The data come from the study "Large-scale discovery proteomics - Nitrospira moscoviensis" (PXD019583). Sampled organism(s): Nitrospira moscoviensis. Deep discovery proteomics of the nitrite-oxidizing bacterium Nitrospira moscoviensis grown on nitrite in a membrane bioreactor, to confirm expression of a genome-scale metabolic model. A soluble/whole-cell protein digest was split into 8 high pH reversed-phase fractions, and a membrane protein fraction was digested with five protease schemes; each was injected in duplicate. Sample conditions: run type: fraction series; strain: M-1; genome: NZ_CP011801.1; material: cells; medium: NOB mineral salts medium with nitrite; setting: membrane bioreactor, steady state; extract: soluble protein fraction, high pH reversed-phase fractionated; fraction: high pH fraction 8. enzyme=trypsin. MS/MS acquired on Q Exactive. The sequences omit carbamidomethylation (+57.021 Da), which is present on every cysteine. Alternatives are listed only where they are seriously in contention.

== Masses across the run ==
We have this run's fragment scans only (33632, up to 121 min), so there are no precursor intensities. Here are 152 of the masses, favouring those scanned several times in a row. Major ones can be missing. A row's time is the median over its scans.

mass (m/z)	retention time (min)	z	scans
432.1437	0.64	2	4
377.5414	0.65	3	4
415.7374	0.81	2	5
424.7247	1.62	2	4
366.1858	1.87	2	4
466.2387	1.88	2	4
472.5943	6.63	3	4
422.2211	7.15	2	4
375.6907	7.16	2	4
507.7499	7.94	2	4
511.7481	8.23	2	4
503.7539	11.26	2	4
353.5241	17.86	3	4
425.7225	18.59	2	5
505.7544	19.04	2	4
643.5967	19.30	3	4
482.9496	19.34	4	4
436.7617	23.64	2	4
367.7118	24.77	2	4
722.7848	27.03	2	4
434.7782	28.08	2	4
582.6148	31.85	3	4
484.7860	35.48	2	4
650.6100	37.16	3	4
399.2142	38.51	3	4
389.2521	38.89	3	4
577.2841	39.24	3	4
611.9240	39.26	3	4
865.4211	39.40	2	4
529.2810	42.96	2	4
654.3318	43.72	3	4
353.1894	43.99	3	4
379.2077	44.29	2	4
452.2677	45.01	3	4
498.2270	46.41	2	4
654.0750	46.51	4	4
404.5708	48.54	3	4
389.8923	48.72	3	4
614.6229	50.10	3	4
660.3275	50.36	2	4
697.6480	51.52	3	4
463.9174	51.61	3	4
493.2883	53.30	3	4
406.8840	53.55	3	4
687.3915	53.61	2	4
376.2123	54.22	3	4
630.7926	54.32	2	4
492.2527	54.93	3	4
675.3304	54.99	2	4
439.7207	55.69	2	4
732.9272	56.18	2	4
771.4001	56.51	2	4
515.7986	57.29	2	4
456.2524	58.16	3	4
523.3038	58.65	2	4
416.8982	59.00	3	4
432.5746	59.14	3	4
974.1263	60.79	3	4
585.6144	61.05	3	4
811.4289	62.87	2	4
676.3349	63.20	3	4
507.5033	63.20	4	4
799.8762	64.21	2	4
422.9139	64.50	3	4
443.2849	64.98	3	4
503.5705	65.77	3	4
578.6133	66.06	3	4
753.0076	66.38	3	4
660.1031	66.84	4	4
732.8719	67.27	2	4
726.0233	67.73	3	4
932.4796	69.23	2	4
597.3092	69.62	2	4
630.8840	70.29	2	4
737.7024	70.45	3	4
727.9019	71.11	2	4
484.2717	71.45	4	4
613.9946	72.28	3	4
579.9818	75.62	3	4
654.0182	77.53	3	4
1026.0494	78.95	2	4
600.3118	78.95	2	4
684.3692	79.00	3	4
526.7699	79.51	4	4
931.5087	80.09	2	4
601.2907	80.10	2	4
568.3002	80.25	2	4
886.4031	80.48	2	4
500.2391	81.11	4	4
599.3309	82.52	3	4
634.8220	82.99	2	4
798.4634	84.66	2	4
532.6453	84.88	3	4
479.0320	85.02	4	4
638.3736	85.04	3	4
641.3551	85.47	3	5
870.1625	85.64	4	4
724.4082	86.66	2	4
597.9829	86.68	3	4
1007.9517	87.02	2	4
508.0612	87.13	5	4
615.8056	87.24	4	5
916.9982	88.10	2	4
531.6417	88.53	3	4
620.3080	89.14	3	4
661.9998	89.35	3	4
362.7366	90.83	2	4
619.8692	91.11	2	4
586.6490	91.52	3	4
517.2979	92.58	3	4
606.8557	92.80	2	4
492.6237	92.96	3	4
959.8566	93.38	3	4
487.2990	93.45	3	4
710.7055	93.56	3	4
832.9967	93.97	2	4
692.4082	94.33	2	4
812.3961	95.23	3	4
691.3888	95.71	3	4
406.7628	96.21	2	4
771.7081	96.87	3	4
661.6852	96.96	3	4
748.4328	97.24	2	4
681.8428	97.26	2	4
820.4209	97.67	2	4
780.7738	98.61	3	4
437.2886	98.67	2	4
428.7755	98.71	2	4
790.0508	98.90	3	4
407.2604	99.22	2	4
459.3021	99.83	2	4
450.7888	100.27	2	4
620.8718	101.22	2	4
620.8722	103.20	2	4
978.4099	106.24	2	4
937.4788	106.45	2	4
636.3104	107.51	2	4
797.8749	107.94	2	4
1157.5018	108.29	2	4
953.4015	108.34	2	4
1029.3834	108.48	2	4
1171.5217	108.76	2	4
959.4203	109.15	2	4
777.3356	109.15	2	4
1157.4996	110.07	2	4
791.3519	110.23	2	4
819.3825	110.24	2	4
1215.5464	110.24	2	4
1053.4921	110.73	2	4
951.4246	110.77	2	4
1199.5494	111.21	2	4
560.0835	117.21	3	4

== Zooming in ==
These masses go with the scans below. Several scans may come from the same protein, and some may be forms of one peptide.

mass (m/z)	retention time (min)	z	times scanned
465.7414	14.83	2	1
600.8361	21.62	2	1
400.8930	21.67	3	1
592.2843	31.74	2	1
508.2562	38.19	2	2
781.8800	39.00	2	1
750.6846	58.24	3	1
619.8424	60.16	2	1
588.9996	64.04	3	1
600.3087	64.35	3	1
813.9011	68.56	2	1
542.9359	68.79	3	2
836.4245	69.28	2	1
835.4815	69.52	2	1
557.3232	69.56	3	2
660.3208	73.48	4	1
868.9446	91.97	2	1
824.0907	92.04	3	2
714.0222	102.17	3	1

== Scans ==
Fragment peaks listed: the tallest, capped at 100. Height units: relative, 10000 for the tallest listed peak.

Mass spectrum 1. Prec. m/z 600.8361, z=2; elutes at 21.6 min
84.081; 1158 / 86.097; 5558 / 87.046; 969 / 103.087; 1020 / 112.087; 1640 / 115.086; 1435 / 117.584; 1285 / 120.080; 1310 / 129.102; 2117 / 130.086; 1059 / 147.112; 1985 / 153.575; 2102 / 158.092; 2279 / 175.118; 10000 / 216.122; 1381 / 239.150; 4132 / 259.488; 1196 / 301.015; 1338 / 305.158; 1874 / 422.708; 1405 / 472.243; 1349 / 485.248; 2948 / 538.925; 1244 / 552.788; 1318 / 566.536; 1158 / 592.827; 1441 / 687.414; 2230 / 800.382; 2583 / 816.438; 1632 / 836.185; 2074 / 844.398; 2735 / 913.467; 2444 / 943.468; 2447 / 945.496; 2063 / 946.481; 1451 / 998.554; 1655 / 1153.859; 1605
Matches:
  VREETGQLLR, 99%
Source protein: 1-deoxy-D-xylulose-5-phosphate synthase (dxs, A0A0K2G973)
Peak annotations: 86.097 (immonium L/I); 112.087 (immonium R-NH3); 158.092 (y1-NH3+); 175.118 (y1+); 239.150 (b2-NH3+); 687.414 (y6+); 800.382 (b7+); 913.467 (b8+); 945.496 (y8+)

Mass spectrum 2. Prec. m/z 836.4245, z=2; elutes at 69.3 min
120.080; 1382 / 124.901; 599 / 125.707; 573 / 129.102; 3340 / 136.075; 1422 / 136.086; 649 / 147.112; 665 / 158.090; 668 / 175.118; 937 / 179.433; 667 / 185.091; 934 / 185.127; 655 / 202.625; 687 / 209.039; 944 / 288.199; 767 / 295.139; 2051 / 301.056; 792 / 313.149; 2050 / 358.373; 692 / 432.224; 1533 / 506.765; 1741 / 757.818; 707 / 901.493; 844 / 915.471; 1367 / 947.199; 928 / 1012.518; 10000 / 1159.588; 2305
Matches:
  LSPSQFPPLCQEIR, 90%
Source protein: 1-deoxy-D-xylulose-5-phosphate synthase (dxs, A0A0K2G973)
Peak annotations: 120.080 (immonium F); 158.090 (y1-NH3+); 175.118 (y1+); 185.091 (int SP); 288.199 (y2+); 295.139 (int PSQ-H2O); 313.149 (int PSQ); 506.765 (y8++); 915.471 (y7+); 1012.518 (y8+); 1159.588 (y9+)

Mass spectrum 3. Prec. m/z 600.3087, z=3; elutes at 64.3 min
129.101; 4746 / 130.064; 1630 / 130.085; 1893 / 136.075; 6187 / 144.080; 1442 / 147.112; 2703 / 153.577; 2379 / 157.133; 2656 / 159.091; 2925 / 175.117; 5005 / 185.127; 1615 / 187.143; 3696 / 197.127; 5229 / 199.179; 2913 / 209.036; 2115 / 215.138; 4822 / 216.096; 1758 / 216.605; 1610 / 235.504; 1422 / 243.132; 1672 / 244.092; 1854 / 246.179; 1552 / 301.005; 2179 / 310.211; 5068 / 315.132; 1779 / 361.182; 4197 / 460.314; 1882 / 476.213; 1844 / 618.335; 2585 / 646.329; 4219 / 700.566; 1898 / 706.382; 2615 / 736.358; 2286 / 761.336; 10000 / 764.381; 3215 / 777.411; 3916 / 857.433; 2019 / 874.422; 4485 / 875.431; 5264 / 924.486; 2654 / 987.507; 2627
Matches:
  AARPSYTQFAMDTLVK, 90%
Source protein: 1-deoxy-D-xylulose-5-phosphate synthase (dxs, A0A0K2G973)
Peak annotations: 129.101 (y1-H2O+); 130.085 (y1-NH3+); 136.075 (immonium Y); 147.112 (y1+); 246.179 (y2+); 460.314 (y4+); 618.335 (a6+); 646.329 (b6+); 706.382 (y6+); 777.411 (y7+); 857.433 (b8-H2O+); 875.431 (b8+); 924.486 (y8+)

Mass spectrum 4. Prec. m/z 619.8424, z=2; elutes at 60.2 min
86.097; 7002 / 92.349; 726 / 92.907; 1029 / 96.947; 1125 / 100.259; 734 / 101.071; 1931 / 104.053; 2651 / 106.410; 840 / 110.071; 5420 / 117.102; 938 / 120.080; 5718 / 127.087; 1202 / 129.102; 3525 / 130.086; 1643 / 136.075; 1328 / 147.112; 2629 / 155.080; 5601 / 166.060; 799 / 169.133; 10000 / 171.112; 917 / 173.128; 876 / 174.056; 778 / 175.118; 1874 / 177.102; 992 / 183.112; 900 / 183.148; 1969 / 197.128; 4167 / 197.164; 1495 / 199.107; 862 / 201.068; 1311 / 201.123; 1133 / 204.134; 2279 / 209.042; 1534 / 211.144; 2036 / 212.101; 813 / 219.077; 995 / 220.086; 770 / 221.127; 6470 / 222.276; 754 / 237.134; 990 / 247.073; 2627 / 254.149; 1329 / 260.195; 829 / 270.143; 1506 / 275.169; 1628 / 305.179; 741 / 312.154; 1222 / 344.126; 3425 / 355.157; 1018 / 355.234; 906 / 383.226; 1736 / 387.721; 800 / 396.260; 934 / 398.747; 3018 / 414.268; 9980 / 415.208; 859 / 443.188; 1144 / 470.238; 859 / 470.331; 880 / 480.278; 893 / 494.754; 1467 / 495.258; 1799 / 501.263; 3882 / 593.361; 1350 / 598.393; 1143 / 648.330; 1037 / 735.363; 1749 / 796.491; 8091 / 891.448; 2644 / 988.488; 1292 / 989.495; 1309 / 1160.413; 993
Matches:
  MDPVPTALPIGK, 99%
Source protein: 1-deoxy-D-xylulose-5-phosphate synthase (dxs, A0A0K2G973)
Peak annotations: 86.097 (immonium L/I); 104.053 (immonium M); 129.102 (y1-H2O+); 130.086 (y1-NH3+); 147.112 (y1+); 204.134 (y2+); 219.077 (a2+); 247.073 (b2+); 270.143 (int PTA); 312.154 (int DPV); 344.126 (b3+); 383.226 (int PTAL); 396.260 (y4-H2O+); 398.747 (y8++); 414.268 (y4+); 480.278 (int PTALP); 593.361 (int PTALPI); 598.393 (y6+); 796.491 (y8+)
Likely interfering peptide: TFPGVSFPEGAK/2 at m/z 618.81, with 275.169 (y3+); 501.263 (y5+); 648.330 (y6+); 735.363 (y7+); 891.448 (y9+)

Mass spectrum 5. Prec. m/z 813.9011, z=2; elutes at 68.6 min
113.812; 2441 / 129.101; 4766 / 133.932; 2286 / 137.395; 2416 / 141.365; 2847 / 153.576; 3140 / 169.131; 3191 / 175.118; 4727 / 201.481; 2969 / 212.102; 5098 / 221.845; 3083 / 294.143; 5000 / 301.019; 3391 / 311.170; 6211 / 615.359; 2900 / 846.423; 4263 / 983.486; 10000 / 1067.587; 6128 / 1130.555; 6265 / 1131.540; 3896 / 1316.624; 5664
Matches:
  NPVWFHACPPFVR, 99%
Source protein: 1-deoxy-D-xylulose-5-phosphate synthase (dxs, A0A0K2G973)
Peak annotations: 175.118 (y1+); 212.102 (b2+); 294.143 (b3-NH3+); 311.170 (b3+); 615.359 (y5+); 846.423 (y7+); 983.486 (y8+); 1130.555 (y9+); 1316.624 (y10+)

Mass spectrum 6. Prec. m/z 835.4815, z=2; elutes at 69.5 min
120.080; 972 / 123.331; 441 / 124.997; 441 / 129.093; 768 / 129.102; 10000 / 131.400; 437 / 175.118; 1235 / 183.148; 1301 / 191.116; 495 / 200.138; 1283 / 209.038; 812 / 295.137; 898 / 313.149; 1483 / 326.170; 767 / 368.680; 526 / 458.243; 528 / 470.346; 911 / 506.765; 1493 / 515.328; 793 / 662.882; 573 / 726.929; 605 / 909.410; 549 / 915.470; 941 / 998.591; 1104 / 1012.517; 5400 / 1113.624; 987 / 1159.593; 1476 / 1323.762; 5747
Matches:
  FAKPLDQELIVGLAR, 90%
Source protein: 1-deoxy-D-xylulose-5-phosphate synthase (dxs, A0A0K2G973)
Peak annotations: 120.080 (immonium F); 175.118 (y1+); 191.116 (a2+); 326.170 (int PLD); 515.328 (y5+); 998.591 (y9+); 1113.624 (y10+); 1323.762 (y12+)

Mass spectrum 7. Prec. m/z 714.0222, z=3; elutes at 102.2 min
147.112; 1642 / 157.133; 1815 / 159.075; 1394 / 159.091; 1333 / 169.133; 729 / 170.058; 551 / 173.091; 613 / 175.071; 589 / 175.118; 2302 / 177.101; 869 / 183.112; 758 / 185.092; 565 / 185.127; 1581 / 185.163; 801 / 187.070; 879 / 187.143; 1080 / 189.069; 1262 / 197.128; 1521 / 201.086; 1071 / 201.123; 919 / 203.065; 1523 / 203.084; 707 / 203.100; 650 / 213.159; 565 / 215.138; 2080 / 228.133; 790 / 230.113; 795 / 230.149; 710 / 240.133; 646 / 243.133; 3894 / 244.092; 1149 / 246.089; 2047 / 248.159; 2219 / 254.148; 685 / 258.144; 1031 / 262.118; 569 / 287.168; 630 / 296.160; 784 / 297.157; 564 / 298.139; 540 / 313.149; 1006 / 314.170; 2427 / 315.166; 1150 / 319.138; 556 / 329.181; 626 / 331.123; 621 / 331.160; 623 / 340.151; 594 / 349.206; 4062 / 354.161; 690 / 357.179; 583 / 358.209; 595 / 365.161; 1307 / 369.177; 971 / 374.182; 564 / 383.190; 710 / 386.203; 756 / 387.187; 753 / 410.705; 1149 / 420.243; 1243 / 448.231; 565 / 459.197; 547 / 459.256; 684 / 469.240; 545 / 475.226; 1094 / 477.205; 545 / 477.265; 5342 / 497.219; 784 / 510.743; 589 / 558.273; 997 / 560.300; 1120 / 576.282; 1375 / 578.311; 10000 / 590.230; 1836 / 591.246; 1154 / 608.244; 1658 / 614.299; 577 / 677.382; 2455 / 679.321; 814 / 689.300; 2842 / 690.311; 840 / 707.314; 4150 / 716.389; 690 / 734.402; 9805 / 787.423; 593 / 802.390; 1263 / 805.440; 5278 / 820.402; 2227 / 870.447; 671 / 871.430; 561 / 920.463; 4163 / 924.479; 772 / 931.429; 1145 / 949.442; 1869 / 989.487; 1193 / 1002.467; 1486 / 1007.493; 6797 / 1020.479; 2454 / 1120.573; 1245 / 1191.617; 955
Matches:
  MGGFGSAVLEALSDAGVTGATTK, 99%
Source protein: 1-deoxy-D-xylulose-5-phosphate synthase (dxs, A0A0K2G973)
Peak annotations: 147.112 (y1+); 157.133 (int AL-CO); 159.075 (int SA); 173.091 (int AT); 175.071 (int SD-CO); 183.112 (int LS-H2O); 185.092 (int TT-H2O); 185.127 (int AL); 185.163 (int VL-CO); 187.070 (int DA); 189.069 (b2+); 201.086 (int EA); 201.123 (int LS); 203.065 (int SD); 203.100 (int TT); 213.159 (int VL); 215.138 (int LE-CO); 228.133 (int AGV); 230.113 (int TGA); 230.149 (y2-H2O+); 240.133 (int SAV-H2O); 243.133 (int LE); 244.092 (int DAG); 246.089 (b3+); 248.159 (y2+); 258.144 (int SAV); 262.118 (int GGF); 296.160 (int LEA-H2O); 314.170 (int LEA); 315.166 (int GSAV); 319.138 (int GGFG); 329.181 (int AGVT); 331.123 (int SDAG); 331.160 (int TGAT); 349.206 (y3+); 387.187 (int ALSD); 420.243 (y4+); 459.256 (y5-H2O+); 477.265 (y5+); 560.300 (y6-H2O+); 578.311 (y6+); 590.230 (b7-H2O+); 608.244 (b7+); 677.382 (y7+); 679.321 (a8+); 689.300 (b8-H2O+); 707.314 (b8+); 716.389 (y8-H2O+); 734.402 (y8+); 787.423 (y9-H2O+); 802.390 (b9-H2O+); 805.440 (y9+); 820.402 (b9+); 920.463 (y10+); 931.429 (b10-H2O+); 949.442 (b10+); 989.487 (y11-H2O+); 1002.467 (b11-H2O+); 1007.493 (y11+); 1020.479 (b11+); 1120.573 (y12+); 1191.617 (y13+)

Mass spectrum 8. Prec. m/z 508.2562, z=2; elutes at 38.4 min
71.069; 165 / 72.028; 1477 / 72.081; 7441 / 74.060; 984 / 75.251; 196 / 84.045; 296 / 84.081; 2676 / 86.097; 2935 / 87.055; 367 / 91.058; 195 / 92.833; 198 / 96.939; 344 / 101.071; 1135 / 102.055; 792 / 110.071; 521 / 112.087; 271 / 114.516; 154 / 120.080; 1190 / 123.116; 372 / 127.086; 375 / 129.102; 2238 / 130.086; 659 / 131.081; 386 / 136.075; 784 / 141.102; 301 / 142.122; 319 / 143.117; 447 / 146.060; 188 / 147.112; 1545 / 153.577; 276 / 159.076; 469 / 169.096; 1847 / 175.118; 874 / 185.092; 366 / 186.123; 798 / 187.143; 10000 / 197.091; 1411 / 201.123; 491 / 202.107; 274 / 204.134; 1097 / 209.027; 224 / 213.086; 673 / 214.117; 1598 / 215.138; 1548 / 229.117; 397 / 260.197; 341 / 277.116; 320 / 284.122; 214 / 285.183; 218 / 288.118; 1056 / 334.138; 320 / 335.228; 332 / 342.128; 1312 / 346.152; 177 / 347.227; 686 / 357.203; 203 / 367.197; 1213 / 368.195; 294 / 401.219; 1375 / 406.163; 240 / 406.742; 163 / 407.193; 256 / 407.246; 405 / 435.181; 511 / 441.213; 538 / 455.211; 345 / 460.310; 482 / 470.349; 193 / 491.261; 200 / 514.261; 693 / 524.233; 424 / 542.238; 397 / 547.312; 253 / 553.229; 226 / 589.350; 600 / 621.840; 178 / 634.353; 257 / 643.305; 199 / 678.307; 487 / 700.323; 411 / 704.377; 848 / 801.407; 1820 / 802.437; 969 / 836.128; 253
Matches:
  TITGEFYGK, 99%
Source protein: 1-deoxy-D-xylulose-5-phosphate synthase (dxs, A0A0K2G973)
Peak annotations: 74.060 (a1+); 84.045 (immonium E-H2O); 84.081 (immonium K-NH3); 86.097 (immonium L/I); 102.055 (immonium E); 120.080 (immonium F); 129.102 (y1-H2O+); 130.086 (y1-NH3+); 136.075 (immonium Y); 147.112 (y1+); 186.123 (y2-H2O+); 187.143 (a2+); 204.134 (y2+); 215.138 (b2+); 288.118 (int TGE); 334.138 (int GEF); 367.197 (y3+); 514.261 (y4+); 643.305 (y5+); 700.323 (y6+)
Likely interfering peptide: VNPDELSLK/2 at m/z 507.78, with 214.117 (b2+); 260.197 (y2+); 347.227 (y3+); 460.310 (y4+); 589.350 (y5+); 704.377 (y6+)

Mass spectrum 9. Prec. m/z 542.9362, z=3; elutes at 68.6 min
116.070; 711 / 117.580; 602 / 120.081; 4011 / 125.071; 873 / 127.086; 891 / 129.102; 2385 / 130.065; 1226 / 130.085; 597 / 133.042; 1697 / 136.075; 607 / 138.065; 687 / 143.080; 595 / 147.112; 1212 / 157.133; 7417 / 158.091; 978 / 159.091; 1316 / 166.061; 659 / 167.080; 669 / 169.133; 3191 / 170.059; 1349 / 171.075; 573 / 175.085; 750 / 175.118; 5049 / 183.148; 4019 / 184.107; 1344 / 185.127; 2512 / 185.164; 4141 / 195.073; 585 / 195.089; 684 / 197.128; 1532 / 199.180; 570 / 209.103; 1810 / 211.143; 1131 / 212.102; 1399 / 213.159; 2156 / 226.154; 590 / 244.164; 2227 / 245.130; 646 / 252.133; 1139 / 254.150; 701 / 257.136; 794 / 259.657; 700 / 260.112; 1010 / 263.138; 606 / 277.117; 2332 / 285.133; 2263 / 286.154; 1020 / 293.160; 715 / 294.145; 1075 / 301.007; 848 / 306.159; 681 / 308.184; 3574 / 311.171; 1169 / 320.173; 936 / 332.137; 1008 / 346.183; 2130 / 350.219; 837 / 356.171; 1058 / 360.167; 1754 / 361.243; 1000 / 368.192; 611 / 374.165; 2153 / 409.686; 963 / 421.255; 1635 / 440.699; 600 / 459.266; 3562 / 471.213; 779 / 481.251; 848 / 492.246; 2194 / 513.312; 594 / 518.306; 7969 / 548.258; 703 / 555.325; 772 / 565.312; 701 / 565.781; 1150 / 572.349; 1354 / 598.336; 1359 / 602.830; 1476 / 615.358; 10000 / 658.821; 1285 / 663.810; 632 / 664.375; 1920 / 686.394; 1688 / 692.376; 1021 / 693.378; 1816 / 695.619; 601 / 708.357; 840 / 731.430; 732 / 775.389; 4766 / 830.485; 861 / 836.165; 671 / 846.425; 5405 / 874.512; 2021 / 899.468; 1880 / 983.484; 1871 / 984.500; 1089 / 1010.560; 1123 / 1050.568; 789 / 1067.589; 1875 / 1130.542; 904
Same neutral mass as scan 5, in a different charge state and at about the same time. Shared peaks include scan 5's b2+, b3+, y1+, y5+, y7+, y8+ and y9+.
Matches:
  NPVWFHACPPFVR, 99%
Source protein: 1-deoxy-D-xylulose-5-phosphate synthase (dxs, A0A0K2G973)
Peak annotations: 120.081 (immonium F); 133.042 (immonium C(cam)); 158.091 (y1-NH3+); 159.091 (immonium W); 175.118 (y1+); 184.107 (a2+); 195.073 (b2-NH3+); 212.102 (b2+); 259.657 (y4++); 293.160 (b3-H2O+); 294.145 (b3-NH3+); 308.184 (y5++); 311.171 (b3+); 356.171 (int FHA); 421.255 (y3+); 471.213 (int WFH); 492.246 (y8++); 518.306 (y4+); 565.781 (y9++); 598.336 (y5-NH3+); 615.358 (y5+); 658.821 (y10++); 708.357 (y11++); 775.389 (y6+); 846.425 (y7+); 983.484 (y8+); 1130.542 (y9+)
Likely interfering peptide: VLVLHGPNLNLLGNR/3 at m/z 543.66, with 213.159 (b2+); 346.183 (y3+); 459.266 (y4+); 572.349 (y5+); 686.394 (y6+); 830.485 (b8+); 1067.589 (y10+)

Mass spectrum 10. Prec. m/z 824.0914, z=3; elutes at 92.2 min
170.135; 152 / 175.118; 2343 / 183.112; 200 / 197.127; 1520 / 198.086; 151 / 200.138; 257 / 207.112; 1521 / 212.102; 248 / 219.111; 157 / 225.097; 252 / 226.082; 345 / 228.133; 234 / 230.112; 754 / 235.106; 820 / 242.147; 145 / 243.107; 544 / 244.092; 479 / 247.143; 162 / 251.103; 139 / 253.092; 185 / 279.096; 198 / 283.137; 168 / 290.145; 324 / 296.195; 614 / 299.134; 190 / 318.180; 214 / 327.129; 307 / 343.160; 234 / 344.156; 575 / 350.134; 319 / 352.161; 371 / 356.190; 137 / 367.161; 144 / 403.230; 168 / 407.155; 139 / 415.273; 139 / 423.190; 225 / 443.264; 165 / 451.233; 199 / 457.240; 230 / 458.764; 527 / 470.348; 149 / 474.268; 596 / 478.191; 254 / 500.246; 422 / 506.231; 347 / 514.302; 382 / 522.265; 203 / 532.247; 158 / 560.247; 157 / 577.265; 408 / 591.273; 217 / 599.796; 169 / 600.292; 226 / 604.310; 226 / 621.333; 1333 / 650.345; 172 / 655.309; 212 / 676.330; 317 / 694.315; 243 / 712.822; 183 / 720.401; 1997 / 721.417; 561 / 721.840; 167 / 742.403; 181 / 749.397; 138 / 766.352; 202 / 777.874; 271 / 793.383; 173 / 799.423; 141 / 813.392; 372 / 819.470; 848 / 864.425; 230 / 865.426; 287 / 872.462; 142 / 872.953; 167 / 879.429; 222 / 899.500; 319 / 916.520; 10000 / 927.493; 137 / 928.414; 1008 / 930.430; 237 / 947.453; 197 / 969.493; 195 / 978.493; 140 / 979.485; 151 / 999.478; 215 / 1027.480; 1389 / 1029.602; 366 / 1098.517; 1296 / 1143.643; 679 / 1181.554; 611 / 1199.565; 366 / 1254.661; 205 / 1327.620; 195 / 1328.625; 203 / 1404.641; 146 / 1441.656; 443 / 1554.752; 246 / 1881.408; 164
Matches:
  AYDQVVHDVATQNLPVVFAIDR, 99%
Source protein: 1-deoxy-D-xylulose-5-phosphate synthase (dxs, A0A0K2G973)
Peak annotations: 175.118 (y1+); 197.127 (int PV); 200.138 (int QV-CO); 207.112 (a2+); 212.102 (int TQ-H2O); 219.111 (int FA); 225.097 (int HD-CO); 228.133 (int QV); 230.112 (int TQ); 235.106 (b2+); 243.107 (int QN); 244.092 (int DQ); 247.143 (int VF); 251.103 (int YD-CO); 253.092 (int HD); 279.096 (int YD); 290.145 (y2+); 296.195 (int PVV); 318.180 (int VFA); 343.160 (int DQV); 344.156 (int TQN); 350.134 (b3+); 352.161 (int VHD); 356.190 (int QNL); 403.230 (y3+); 407.155 (int YDQ); 443.264 (int PVVF); 457.240 (y4-NH3+); 458.764 (y8++); 474.268 (y4+); 478.191 (b4+); 514.302 (int PVVFA); 577.265 (b5+); 591.273 (b11-H2O++); 600.292 (b11++); 604.310 (y5-NH3+); 621.333 (y5+); 655.309 (b12-H2O++); 676.330 (b6+); 712.822 (b13-NH3++); 720.401 (y6+); 777.874 (b14++); 813.392 (b7+); 819.470 (y7+); 899.500 (y8-NH3+); 916.520 (y8+); 928.414 (b8+); 1027.480 (b9+); 1029.602 (y9+); 1098.517 (b10+); 1143.643 (y10+); 1181.554 (b11-H2O+); 1199.565 (b11+); 1327.620 (b12+); 1328.625 (b12+ M+1); 1441.656 (b13+); 1554.752 (b14+)

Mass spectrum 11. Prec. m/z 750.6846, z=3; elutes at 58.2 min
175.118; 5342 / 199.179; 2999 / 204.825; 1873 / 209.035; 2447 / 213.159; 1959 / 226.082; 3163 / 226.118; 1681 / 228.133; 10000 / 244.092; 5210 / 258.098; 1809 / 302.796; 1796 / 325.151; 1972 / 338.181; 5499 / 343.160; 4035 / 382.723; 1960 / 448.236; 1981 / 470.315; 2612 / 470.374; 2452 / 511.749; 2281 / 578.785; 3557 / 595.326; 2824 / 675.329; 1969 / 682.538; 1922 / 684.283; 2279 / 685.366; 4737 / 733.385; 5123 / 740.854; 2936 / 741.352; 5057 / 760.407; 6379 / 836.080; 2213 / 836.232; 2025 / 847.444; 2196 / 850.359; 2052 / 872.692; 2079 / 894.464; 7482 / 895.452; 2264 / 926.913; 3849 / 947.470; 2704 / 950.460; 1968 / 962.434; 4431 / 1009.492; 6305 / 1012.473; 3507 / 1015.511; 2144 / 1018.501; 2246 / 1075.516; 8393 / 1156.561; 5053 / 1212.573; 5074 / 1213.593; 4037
Matches:
  GGLVAEDGTTHHGAFDYAYLR, 99%
Source protein: 1-deoxy-D-xylulose-5-phosphate synthase (dxs, A0A0K2G973)
Peak annotations: 175.118 (y1+); 228.133 (b3+); 675.329 (y11++); 685.366 (y5+); 926.913 (y16++); 947.470 (y7+); 962.434 (y17++); 1018.501 (y8+); 1075.516 (y9+); 1212.573 (y10+)

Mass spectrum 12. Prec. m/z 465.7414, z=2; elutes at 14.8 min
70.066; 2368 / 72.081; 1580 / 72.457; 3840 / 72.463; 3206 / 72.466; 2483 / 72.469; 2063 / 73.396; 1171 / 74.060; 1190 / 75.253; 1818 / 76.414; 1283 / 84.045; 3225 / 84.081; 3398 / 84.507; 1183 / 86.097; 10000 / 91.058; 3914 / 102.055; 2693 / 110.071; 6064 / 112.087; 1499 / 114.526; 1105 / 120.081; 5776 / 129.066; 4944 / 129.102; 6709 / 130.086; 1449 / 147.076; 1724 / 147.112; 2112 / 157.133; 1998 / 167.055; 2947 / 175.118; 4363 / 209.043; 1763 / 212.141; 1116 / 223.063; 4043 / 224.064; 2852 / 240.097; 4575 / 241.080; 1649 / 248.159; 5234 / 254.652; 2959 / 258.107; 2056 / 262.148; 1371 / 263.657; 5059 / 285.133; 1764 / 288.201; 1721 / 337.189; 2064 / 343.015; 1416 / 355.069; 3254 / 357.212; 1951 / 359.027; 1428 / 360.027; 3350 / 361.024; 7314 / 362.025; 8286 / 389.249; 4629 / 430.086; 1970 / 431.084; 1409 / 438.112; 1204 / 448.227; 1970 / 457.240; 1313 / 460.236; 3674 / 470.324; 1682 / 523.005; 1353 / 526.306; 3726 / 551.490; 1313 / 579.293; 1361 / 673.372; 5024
Matches:
  EQFHTLR, 99%
Source protein: 1-deoxy-D-xylulose-5-phosphate synthase (dxs, A0A0K2G973)
Peak annotations: 74.060 (immonium T); 84.045 (immonium E-H2O); 86.097 (immonium L/I); 102.055 (a1+); 110.071 (immonium H); 112.087 (immonium R-NH3); 120.081 (immonium F); 175.118 (y1+); 240.097 (b2-H2O+); 241.080 (b2-NH3+); 254.652 (y4-H2O++); 258.107 (b2+); 263.657 (y4++); 288.201 (y2+); 337.189 (y5++); 389.249 (y3+); 526.306 (y4+); 673.372 (y5+)

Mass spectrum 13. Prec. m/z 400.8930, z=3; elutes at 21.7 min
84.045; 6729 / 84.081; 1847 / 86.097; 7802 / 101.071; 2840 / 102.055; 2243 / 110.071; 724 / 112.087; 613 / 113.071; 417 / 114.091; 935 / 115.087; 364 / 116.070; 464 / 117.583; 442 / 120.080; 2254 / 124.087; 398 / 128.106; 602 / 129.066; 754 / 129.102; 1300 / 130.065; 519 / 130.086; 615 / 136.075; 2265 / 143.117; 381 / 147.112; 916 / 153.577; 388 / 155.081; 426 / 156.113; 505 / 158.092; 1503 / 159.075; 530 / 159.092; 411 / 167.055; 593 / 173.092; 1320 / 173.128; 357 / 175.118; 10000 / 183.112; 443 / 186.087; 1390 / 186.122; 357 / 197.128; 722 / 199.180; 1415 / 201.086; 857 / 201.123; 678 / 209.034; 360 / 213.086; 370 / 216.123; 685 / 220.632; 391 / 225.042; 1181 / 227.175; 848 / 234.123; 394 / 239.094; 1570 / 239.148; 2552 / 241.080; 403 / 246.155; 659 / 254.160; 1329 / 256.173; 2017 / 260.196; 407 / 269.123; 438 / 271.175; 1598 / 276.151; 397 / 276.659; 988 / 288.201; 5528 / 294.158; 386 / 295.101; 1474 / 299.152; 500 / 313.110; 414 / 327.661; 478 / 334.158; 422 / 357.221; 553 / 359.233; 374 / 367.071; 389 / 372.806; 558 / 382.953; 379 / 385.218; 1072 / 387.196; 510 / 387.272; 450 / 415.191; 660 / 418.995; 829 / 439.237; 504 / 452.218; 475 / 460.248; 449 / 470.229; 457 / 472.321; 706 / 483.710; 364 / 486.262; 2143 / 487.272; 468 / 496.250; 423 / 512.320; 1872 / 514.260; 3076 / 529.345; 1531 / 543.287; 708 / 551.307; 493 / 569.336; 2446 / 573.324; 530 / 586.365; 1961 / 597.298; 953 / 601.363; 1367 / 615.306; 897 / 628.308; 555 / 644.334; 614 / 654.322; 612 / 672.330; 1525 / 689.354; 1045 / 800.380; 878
Matches:
  VREETGQLLR, 99%
Source protein: 1-deoxy-D-xylulose-5-phosphate synthase (dxs, A0A0K2G973)
Peak annotations: 84.045 (immonium E-H2O); 86.097 (immonium L/I); 101.071 (immonium Q); 102.055 (immonium E); 112.087 (immonium R-NH3); 120.080 (b2-NH3++); 158.092 (y1-NH3+); 159.075 (int TG); 175.118 (y1+); 186.087 (int GQ); 199.180 (int LL-CO); 227.175 (int LL); 239.148 (b2-NH3+); 256.173 (b2+); 271.175 (y2-NH3+); 288.201 (y2+); 299.152 (b5-H2O++); 327.661 (b6-H2O++); 357.221 (a3+); 385.218 (b3+); 415.191 (int REE); 486.262 (a4+); 496.250 (b4-H2O+); 512.320 (y4-NH3+); 514.260 (b4+); 529.345 (y4+); 551.307 (y9++); 569.336 (y5-NH3+); 586.365 (y5+); 597.298 (b5-H2O+); 615.306 (b5+); 644.334 (a6+); 654.322 (b6-H2O+); 672.330 (b6+); 800.380 (b7+)

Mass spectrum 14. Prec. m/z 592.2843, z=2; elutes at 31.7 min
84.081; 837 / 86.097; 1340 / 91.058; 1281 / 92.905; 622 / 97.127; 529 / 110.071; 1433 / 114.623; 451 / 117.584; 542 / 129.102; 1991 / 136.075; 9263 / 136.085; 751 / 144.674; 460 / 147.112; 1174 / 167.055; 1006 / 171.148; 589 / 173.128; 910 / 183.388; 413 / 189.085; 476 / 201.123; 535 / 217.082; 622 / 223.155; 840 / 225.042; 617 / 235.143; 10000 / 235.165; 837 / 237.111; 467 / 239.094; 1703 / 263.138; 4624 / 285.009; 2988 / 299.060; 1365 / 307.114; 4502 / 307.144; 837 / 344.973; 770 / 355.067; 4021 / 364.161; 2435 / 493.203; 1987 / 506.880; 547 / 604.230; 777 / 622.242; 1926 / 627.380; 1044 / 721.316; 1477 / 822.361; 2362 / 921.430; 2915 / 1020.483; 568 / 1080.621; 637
Matches:
  YVVTVEEGCK, 99%
Source protein: 1-deoxy-D-xylulose-5-phosphate synthase (dxs, A0A0K2G973)
Peak annotations: 84.081 (immonium K-NH3); 129.102 (y1-H2O+); 136.075 (immonium Y); 147.112 (y1+); 173.128 (int VT-CO); 201.123 (int VT); 235.143 (a2+); 263.138 (b2+); 307.144 (y2+); 364.161 (y3+); 493.203 (y4+); 604.230 (y5-H2O+); 622.242 (y5+); 721.316 (y6+); 822.361 (y7+); 921.430 (y8+); 1020.483 (y9+)

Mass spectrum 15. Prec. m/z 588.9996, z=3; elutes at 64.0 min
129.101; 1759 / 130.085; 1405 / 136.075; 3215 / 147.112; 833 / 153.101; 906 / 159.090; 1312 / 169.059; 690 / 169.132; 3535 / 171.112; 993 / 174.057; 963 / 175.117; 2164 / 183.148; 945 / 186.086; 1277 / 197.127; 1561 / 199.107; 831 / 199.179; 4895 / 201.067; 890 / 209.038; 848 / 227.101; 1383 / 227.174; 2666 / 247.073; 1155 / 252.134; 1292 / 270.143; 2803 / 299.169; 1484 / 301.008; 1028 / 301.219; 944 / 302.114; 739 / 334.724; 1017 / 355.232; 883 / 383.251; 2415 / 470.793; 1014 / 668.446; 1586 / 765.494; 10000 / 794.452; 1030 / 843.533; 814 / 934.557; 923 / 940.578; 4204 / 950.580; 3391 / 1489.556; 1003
Against scan 4, the neutral mass is about 526.31 Da heavier. The peaks in common include that scan's b2+ and y1+. Shifted by that mass: scan 4's y4+ to 940.578 (y9+ here).
Matches:
  MDPVPTALPIGKGELVK, 90%
Source protein: 1-deoxy-D-xylulose-5-phosphate synthase (dxs, A0A0K2G973)
Peak annotations: 129.101 (y1-H2O+); 130.085 (y1-NH3+); 147.112 (y1+); 247.073 (b2+); 470.793 (y9++); 843.533 (y8+); 940.578 (y9+)

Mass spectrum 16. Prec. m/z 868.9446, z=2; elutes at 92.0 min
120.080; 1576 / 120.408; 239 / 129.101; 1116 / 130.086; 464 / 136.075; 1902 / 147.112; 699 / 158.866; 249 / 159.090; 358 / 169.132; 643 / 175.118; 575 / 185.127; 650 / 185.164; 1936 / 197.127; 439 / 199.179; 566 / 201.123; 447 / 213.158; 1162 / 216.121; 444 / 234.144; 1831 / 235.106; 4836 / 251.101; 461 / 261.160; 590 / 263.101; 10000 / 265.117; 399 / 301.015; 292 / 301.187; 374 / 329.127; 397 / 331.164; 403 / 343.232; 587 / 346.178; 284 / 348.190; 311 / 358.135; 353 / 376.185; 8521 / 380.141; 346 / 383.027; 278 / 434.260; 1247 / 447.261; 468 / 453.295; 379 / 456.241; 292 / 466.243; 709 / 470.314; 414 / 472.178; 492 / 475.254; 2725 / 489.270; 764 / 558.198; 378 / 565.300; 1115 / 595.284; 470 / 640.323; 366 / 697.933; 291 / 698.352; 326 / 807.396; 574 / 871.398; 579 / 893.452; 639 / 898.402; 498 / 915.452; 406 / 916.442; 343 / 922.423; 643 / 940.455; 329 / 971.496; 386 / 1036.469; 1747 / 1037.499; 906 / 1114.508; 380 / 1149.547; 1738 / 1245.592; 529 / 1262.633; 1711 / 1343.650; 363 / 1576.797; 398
Matches:
  DFLVILNDNQMSISK, 99%
Source protein: 1-deoxy-D-xylulose-5-phosphate synthase (dxs, A0A0K2G973)
Peak annotations: 120.080 (immonium F); 129.101 (y1-H2O+); 130.086 (y1-NH3+); 147.112 (y1+); 185.164 (int LV-CO); 201.123 (int SI); 213.158 (int LV); 234.144 (y2+); 235.106 (a2+); 261.160 (int FL); 263.101 (b2+); 348.190 (a3+); 358.135 (int DNQ); 376.185 (b3+); 434.260 (y4+); 447.261 (a4+); 456.241 (int ILND); 472.178 (int NDNQ); 475.254 (b4+); 565.300 (y5+); 807.396 (y7+); 922.423 (y8+); 1036.469 (y9+); 1149.547 (y10+); 1262.633 (y11+)

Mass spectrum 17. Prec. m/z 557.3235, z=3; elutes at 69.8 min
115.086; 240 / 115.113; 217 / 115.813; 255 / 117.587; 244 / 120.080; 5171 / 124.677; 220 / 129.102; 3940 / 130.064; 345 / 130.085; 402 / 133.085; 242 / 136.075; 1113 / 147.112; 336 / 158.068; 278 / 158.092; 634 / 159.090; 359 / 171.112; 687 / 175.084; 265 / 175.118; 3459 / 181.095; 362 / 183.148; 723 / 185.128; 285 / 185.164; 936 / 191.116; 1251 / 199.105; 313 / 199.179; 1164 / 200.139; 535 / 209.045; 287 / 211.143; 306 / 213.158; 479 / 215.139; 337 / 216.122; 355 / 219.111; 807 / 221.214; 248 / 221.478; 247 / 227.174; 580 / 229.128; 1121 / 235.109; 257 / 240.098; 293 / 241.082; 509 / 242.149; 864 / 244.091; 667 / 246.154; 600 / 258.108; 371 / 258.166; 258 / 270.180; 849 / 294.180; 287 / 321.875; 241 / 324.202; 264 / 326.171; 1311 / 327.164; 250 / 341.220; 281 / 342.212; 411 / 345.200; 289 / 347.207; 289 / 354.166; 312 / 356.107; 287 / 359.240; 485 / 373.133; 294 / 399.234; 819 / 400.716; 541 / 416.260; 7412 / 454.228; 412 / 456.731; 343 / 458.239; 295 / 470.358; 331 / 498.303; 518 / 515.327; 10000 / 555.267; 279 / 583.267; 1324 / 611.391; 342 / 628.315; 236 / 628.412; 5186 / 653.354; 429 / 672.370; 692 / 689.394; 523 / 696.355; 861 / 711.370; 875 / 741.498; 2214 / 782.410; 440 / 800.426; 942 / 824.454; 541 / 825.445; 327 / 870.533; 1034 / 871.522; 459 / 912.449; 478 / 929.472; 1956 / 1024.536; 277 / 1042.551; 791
Matches:
  FAKPLDQELIVGLAR, 99%
Source protein: 1-deoxy-D-xylulose-5-phosphate synthase (dxs, A0A0K2G973)
Peak annotations: 120.080 (immonium F); 158.092 (y1-NH3+); 171.112 (int GL); 175.118 (y1+); 183.148 (int PL-CO); 185.128 (int LA); 185.164 (int IV-CO); 191.116 (a2+); 199.179 (int LI-CO); 200.139 (int AK); 211.143 (int PL); 213.158 (int IV); 219.111 (b2+); 227.174 (int LI); 229.128 (y2-NH3+); 240.098 (int QE-H2O); 242.149 (int GLA); 244.091 (int DQ); 246.154 (y2+); 258.108 (int QE); 258.166 (y5++); 270.180 (int IVG); 326.171 (int PLD); 342.212 (y3-NH3+); 347.207 (b3+); 359.240 (y3+); 373.133 (int DQE); 399.234 (y4-NH3+); 400.716 (b7++); 416.260 (y4+); 454.228 (int PLDQ); 456.731 (b8-NH3++); 498.303 (y5-NH3+); 515.327 (y5+); 583.267 (int PLDQE); 611.391 (y6-NH3+); 628.412 (y6+); 672.370 (b6+); 696.355 (int PLDQEL); 741.498 (y7+); 782.410 (b7-H2O+); 800.426 (b7+); 870.533 (y8+); 912.449 (b8-NH3+); 929.472 (b8+); 1024.536 (b9-H2O+); 1042.551 (b9+)

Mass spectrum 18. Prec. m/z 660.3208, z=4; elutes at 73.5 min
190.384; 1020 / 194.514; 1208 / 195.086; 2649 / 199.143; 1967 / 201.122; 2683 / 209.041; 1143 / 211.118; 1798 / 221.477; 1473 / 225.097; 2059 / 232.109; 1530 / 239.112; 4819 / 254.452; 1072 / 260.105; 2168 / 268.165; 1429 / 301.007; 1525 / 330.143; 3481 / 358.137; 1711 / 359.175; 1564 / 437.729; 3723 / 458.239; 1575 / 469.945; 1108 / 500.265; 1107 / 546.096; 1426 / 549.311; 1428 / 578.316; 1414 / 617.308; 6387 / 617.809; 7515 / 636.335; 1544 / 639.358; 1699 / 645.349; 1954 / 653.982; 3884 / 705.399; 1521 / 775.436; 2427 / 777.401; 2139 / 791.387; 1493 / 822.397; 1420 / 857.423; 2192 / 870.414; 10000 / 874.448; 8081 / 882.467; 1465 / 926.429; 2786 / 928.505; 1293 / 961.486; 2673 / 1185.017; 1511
Matches:
  VVCVVGDGAMTAGMTLEGLHHAGGLGK with an M+1 precursor, 60%
Source protein: 1-deoxy-D-xylulose-5-phosphate synthase (dxs, A0A0K2G973), if the peptide is right
Peak annotations: 199.143 (b2+); 359.175 (b3+); 458.239 (b4+); 636.335 (y13-H2O++); 639.358 (y7+); 645.349 (y13++); 857.423 (b9+)

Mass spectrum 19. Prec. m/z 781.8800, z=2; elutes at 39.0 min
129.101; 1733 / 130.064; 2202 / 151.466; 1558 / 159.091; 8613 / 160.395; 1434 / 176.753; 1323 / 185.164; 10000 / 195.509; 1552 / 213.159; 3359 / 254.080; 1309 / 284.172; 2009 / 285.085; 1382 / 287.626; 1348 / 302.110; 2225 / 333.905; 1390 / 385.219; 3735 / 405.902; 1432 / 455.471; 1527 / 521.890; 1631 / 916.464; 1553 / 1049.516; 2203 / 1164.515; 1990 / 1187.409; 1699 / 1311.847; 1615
Matches:
  IVWDTSNQAYTHK, 90%
Source protein: 1-deoxy-D-xylulose-5-phosphate synthase (dxs, A0A0K2G973)
Peak annotations: 129.101 (y1-H2O+); 159.091 (immonium W); 185.164 (a2+); 213.159 (b2+); 284.172 (y2+); 385.219 (y3+); 1049.516 (y9+); 1164.515 (y10+)

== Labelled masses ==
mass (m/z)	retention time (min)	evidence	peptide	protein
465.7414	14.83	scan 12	EQFHTLR	dxs
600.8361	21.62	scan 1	VREETGQLLR	dxs
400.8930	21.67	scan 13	VREETGQLLR	dxs
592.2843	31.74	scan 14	YVVTVEEGCK	dxs
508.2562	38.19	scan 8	TITGEFYGK	dxs
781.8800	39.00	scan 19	IVWDTSNQAYTHK	dxs
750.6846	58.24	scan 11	GGLVAEDGTTHHGAFDYAYLR	dxs
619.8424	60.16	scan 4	MDPVPTALPIGK	dxs
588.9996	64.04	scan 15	MDPVPTALPIGKGELVK	dxs
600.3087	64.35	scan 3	AARPSYTQFAMDTLVK	dxs
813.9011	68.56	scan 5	NPVWFHACPPFVR	dxs
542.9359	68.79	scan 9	NPVWFHACPPFVR	dxs
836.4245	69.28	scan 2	LSPSQFPPLCQEIR	dxs
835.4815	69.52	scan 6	FAKPLDQELIVGLAR	dxs
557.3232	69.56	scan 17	FAKPLDQELIVGLAR	dxs
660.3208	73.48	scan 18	VVCVVGDGAMTAGMTLEGLHHAGGLGK with an M+1 precursor (uncertain)	dxs, if the peptide is right
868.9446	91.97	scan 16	DFLVILNDNQMSISK	dxs
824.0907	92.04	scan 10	AYDQVVHDVATQNLPVVFAIDR	dxs
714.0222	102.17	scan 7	MGGFGSAVLEALSDAGVTGATTK	dxs

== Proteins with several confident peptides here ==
- Scans 1, 2, 3, 4, 5, 6, 7, 8, 9, 10, 11, 12, 13, 14, 15, 16, 17 and 19: 15 peptides of 1-deoxy-D-xylulose-5-phosphate synthase (dxs, A0A0K2G973). These scans cover residues 16-29, 67-79, 86-92, 166-180, 192-210, 291-303, 312-327, 395-437, 481-497, 535-549 and 553-585 of its 648 residues. Scan 18 may belong here too.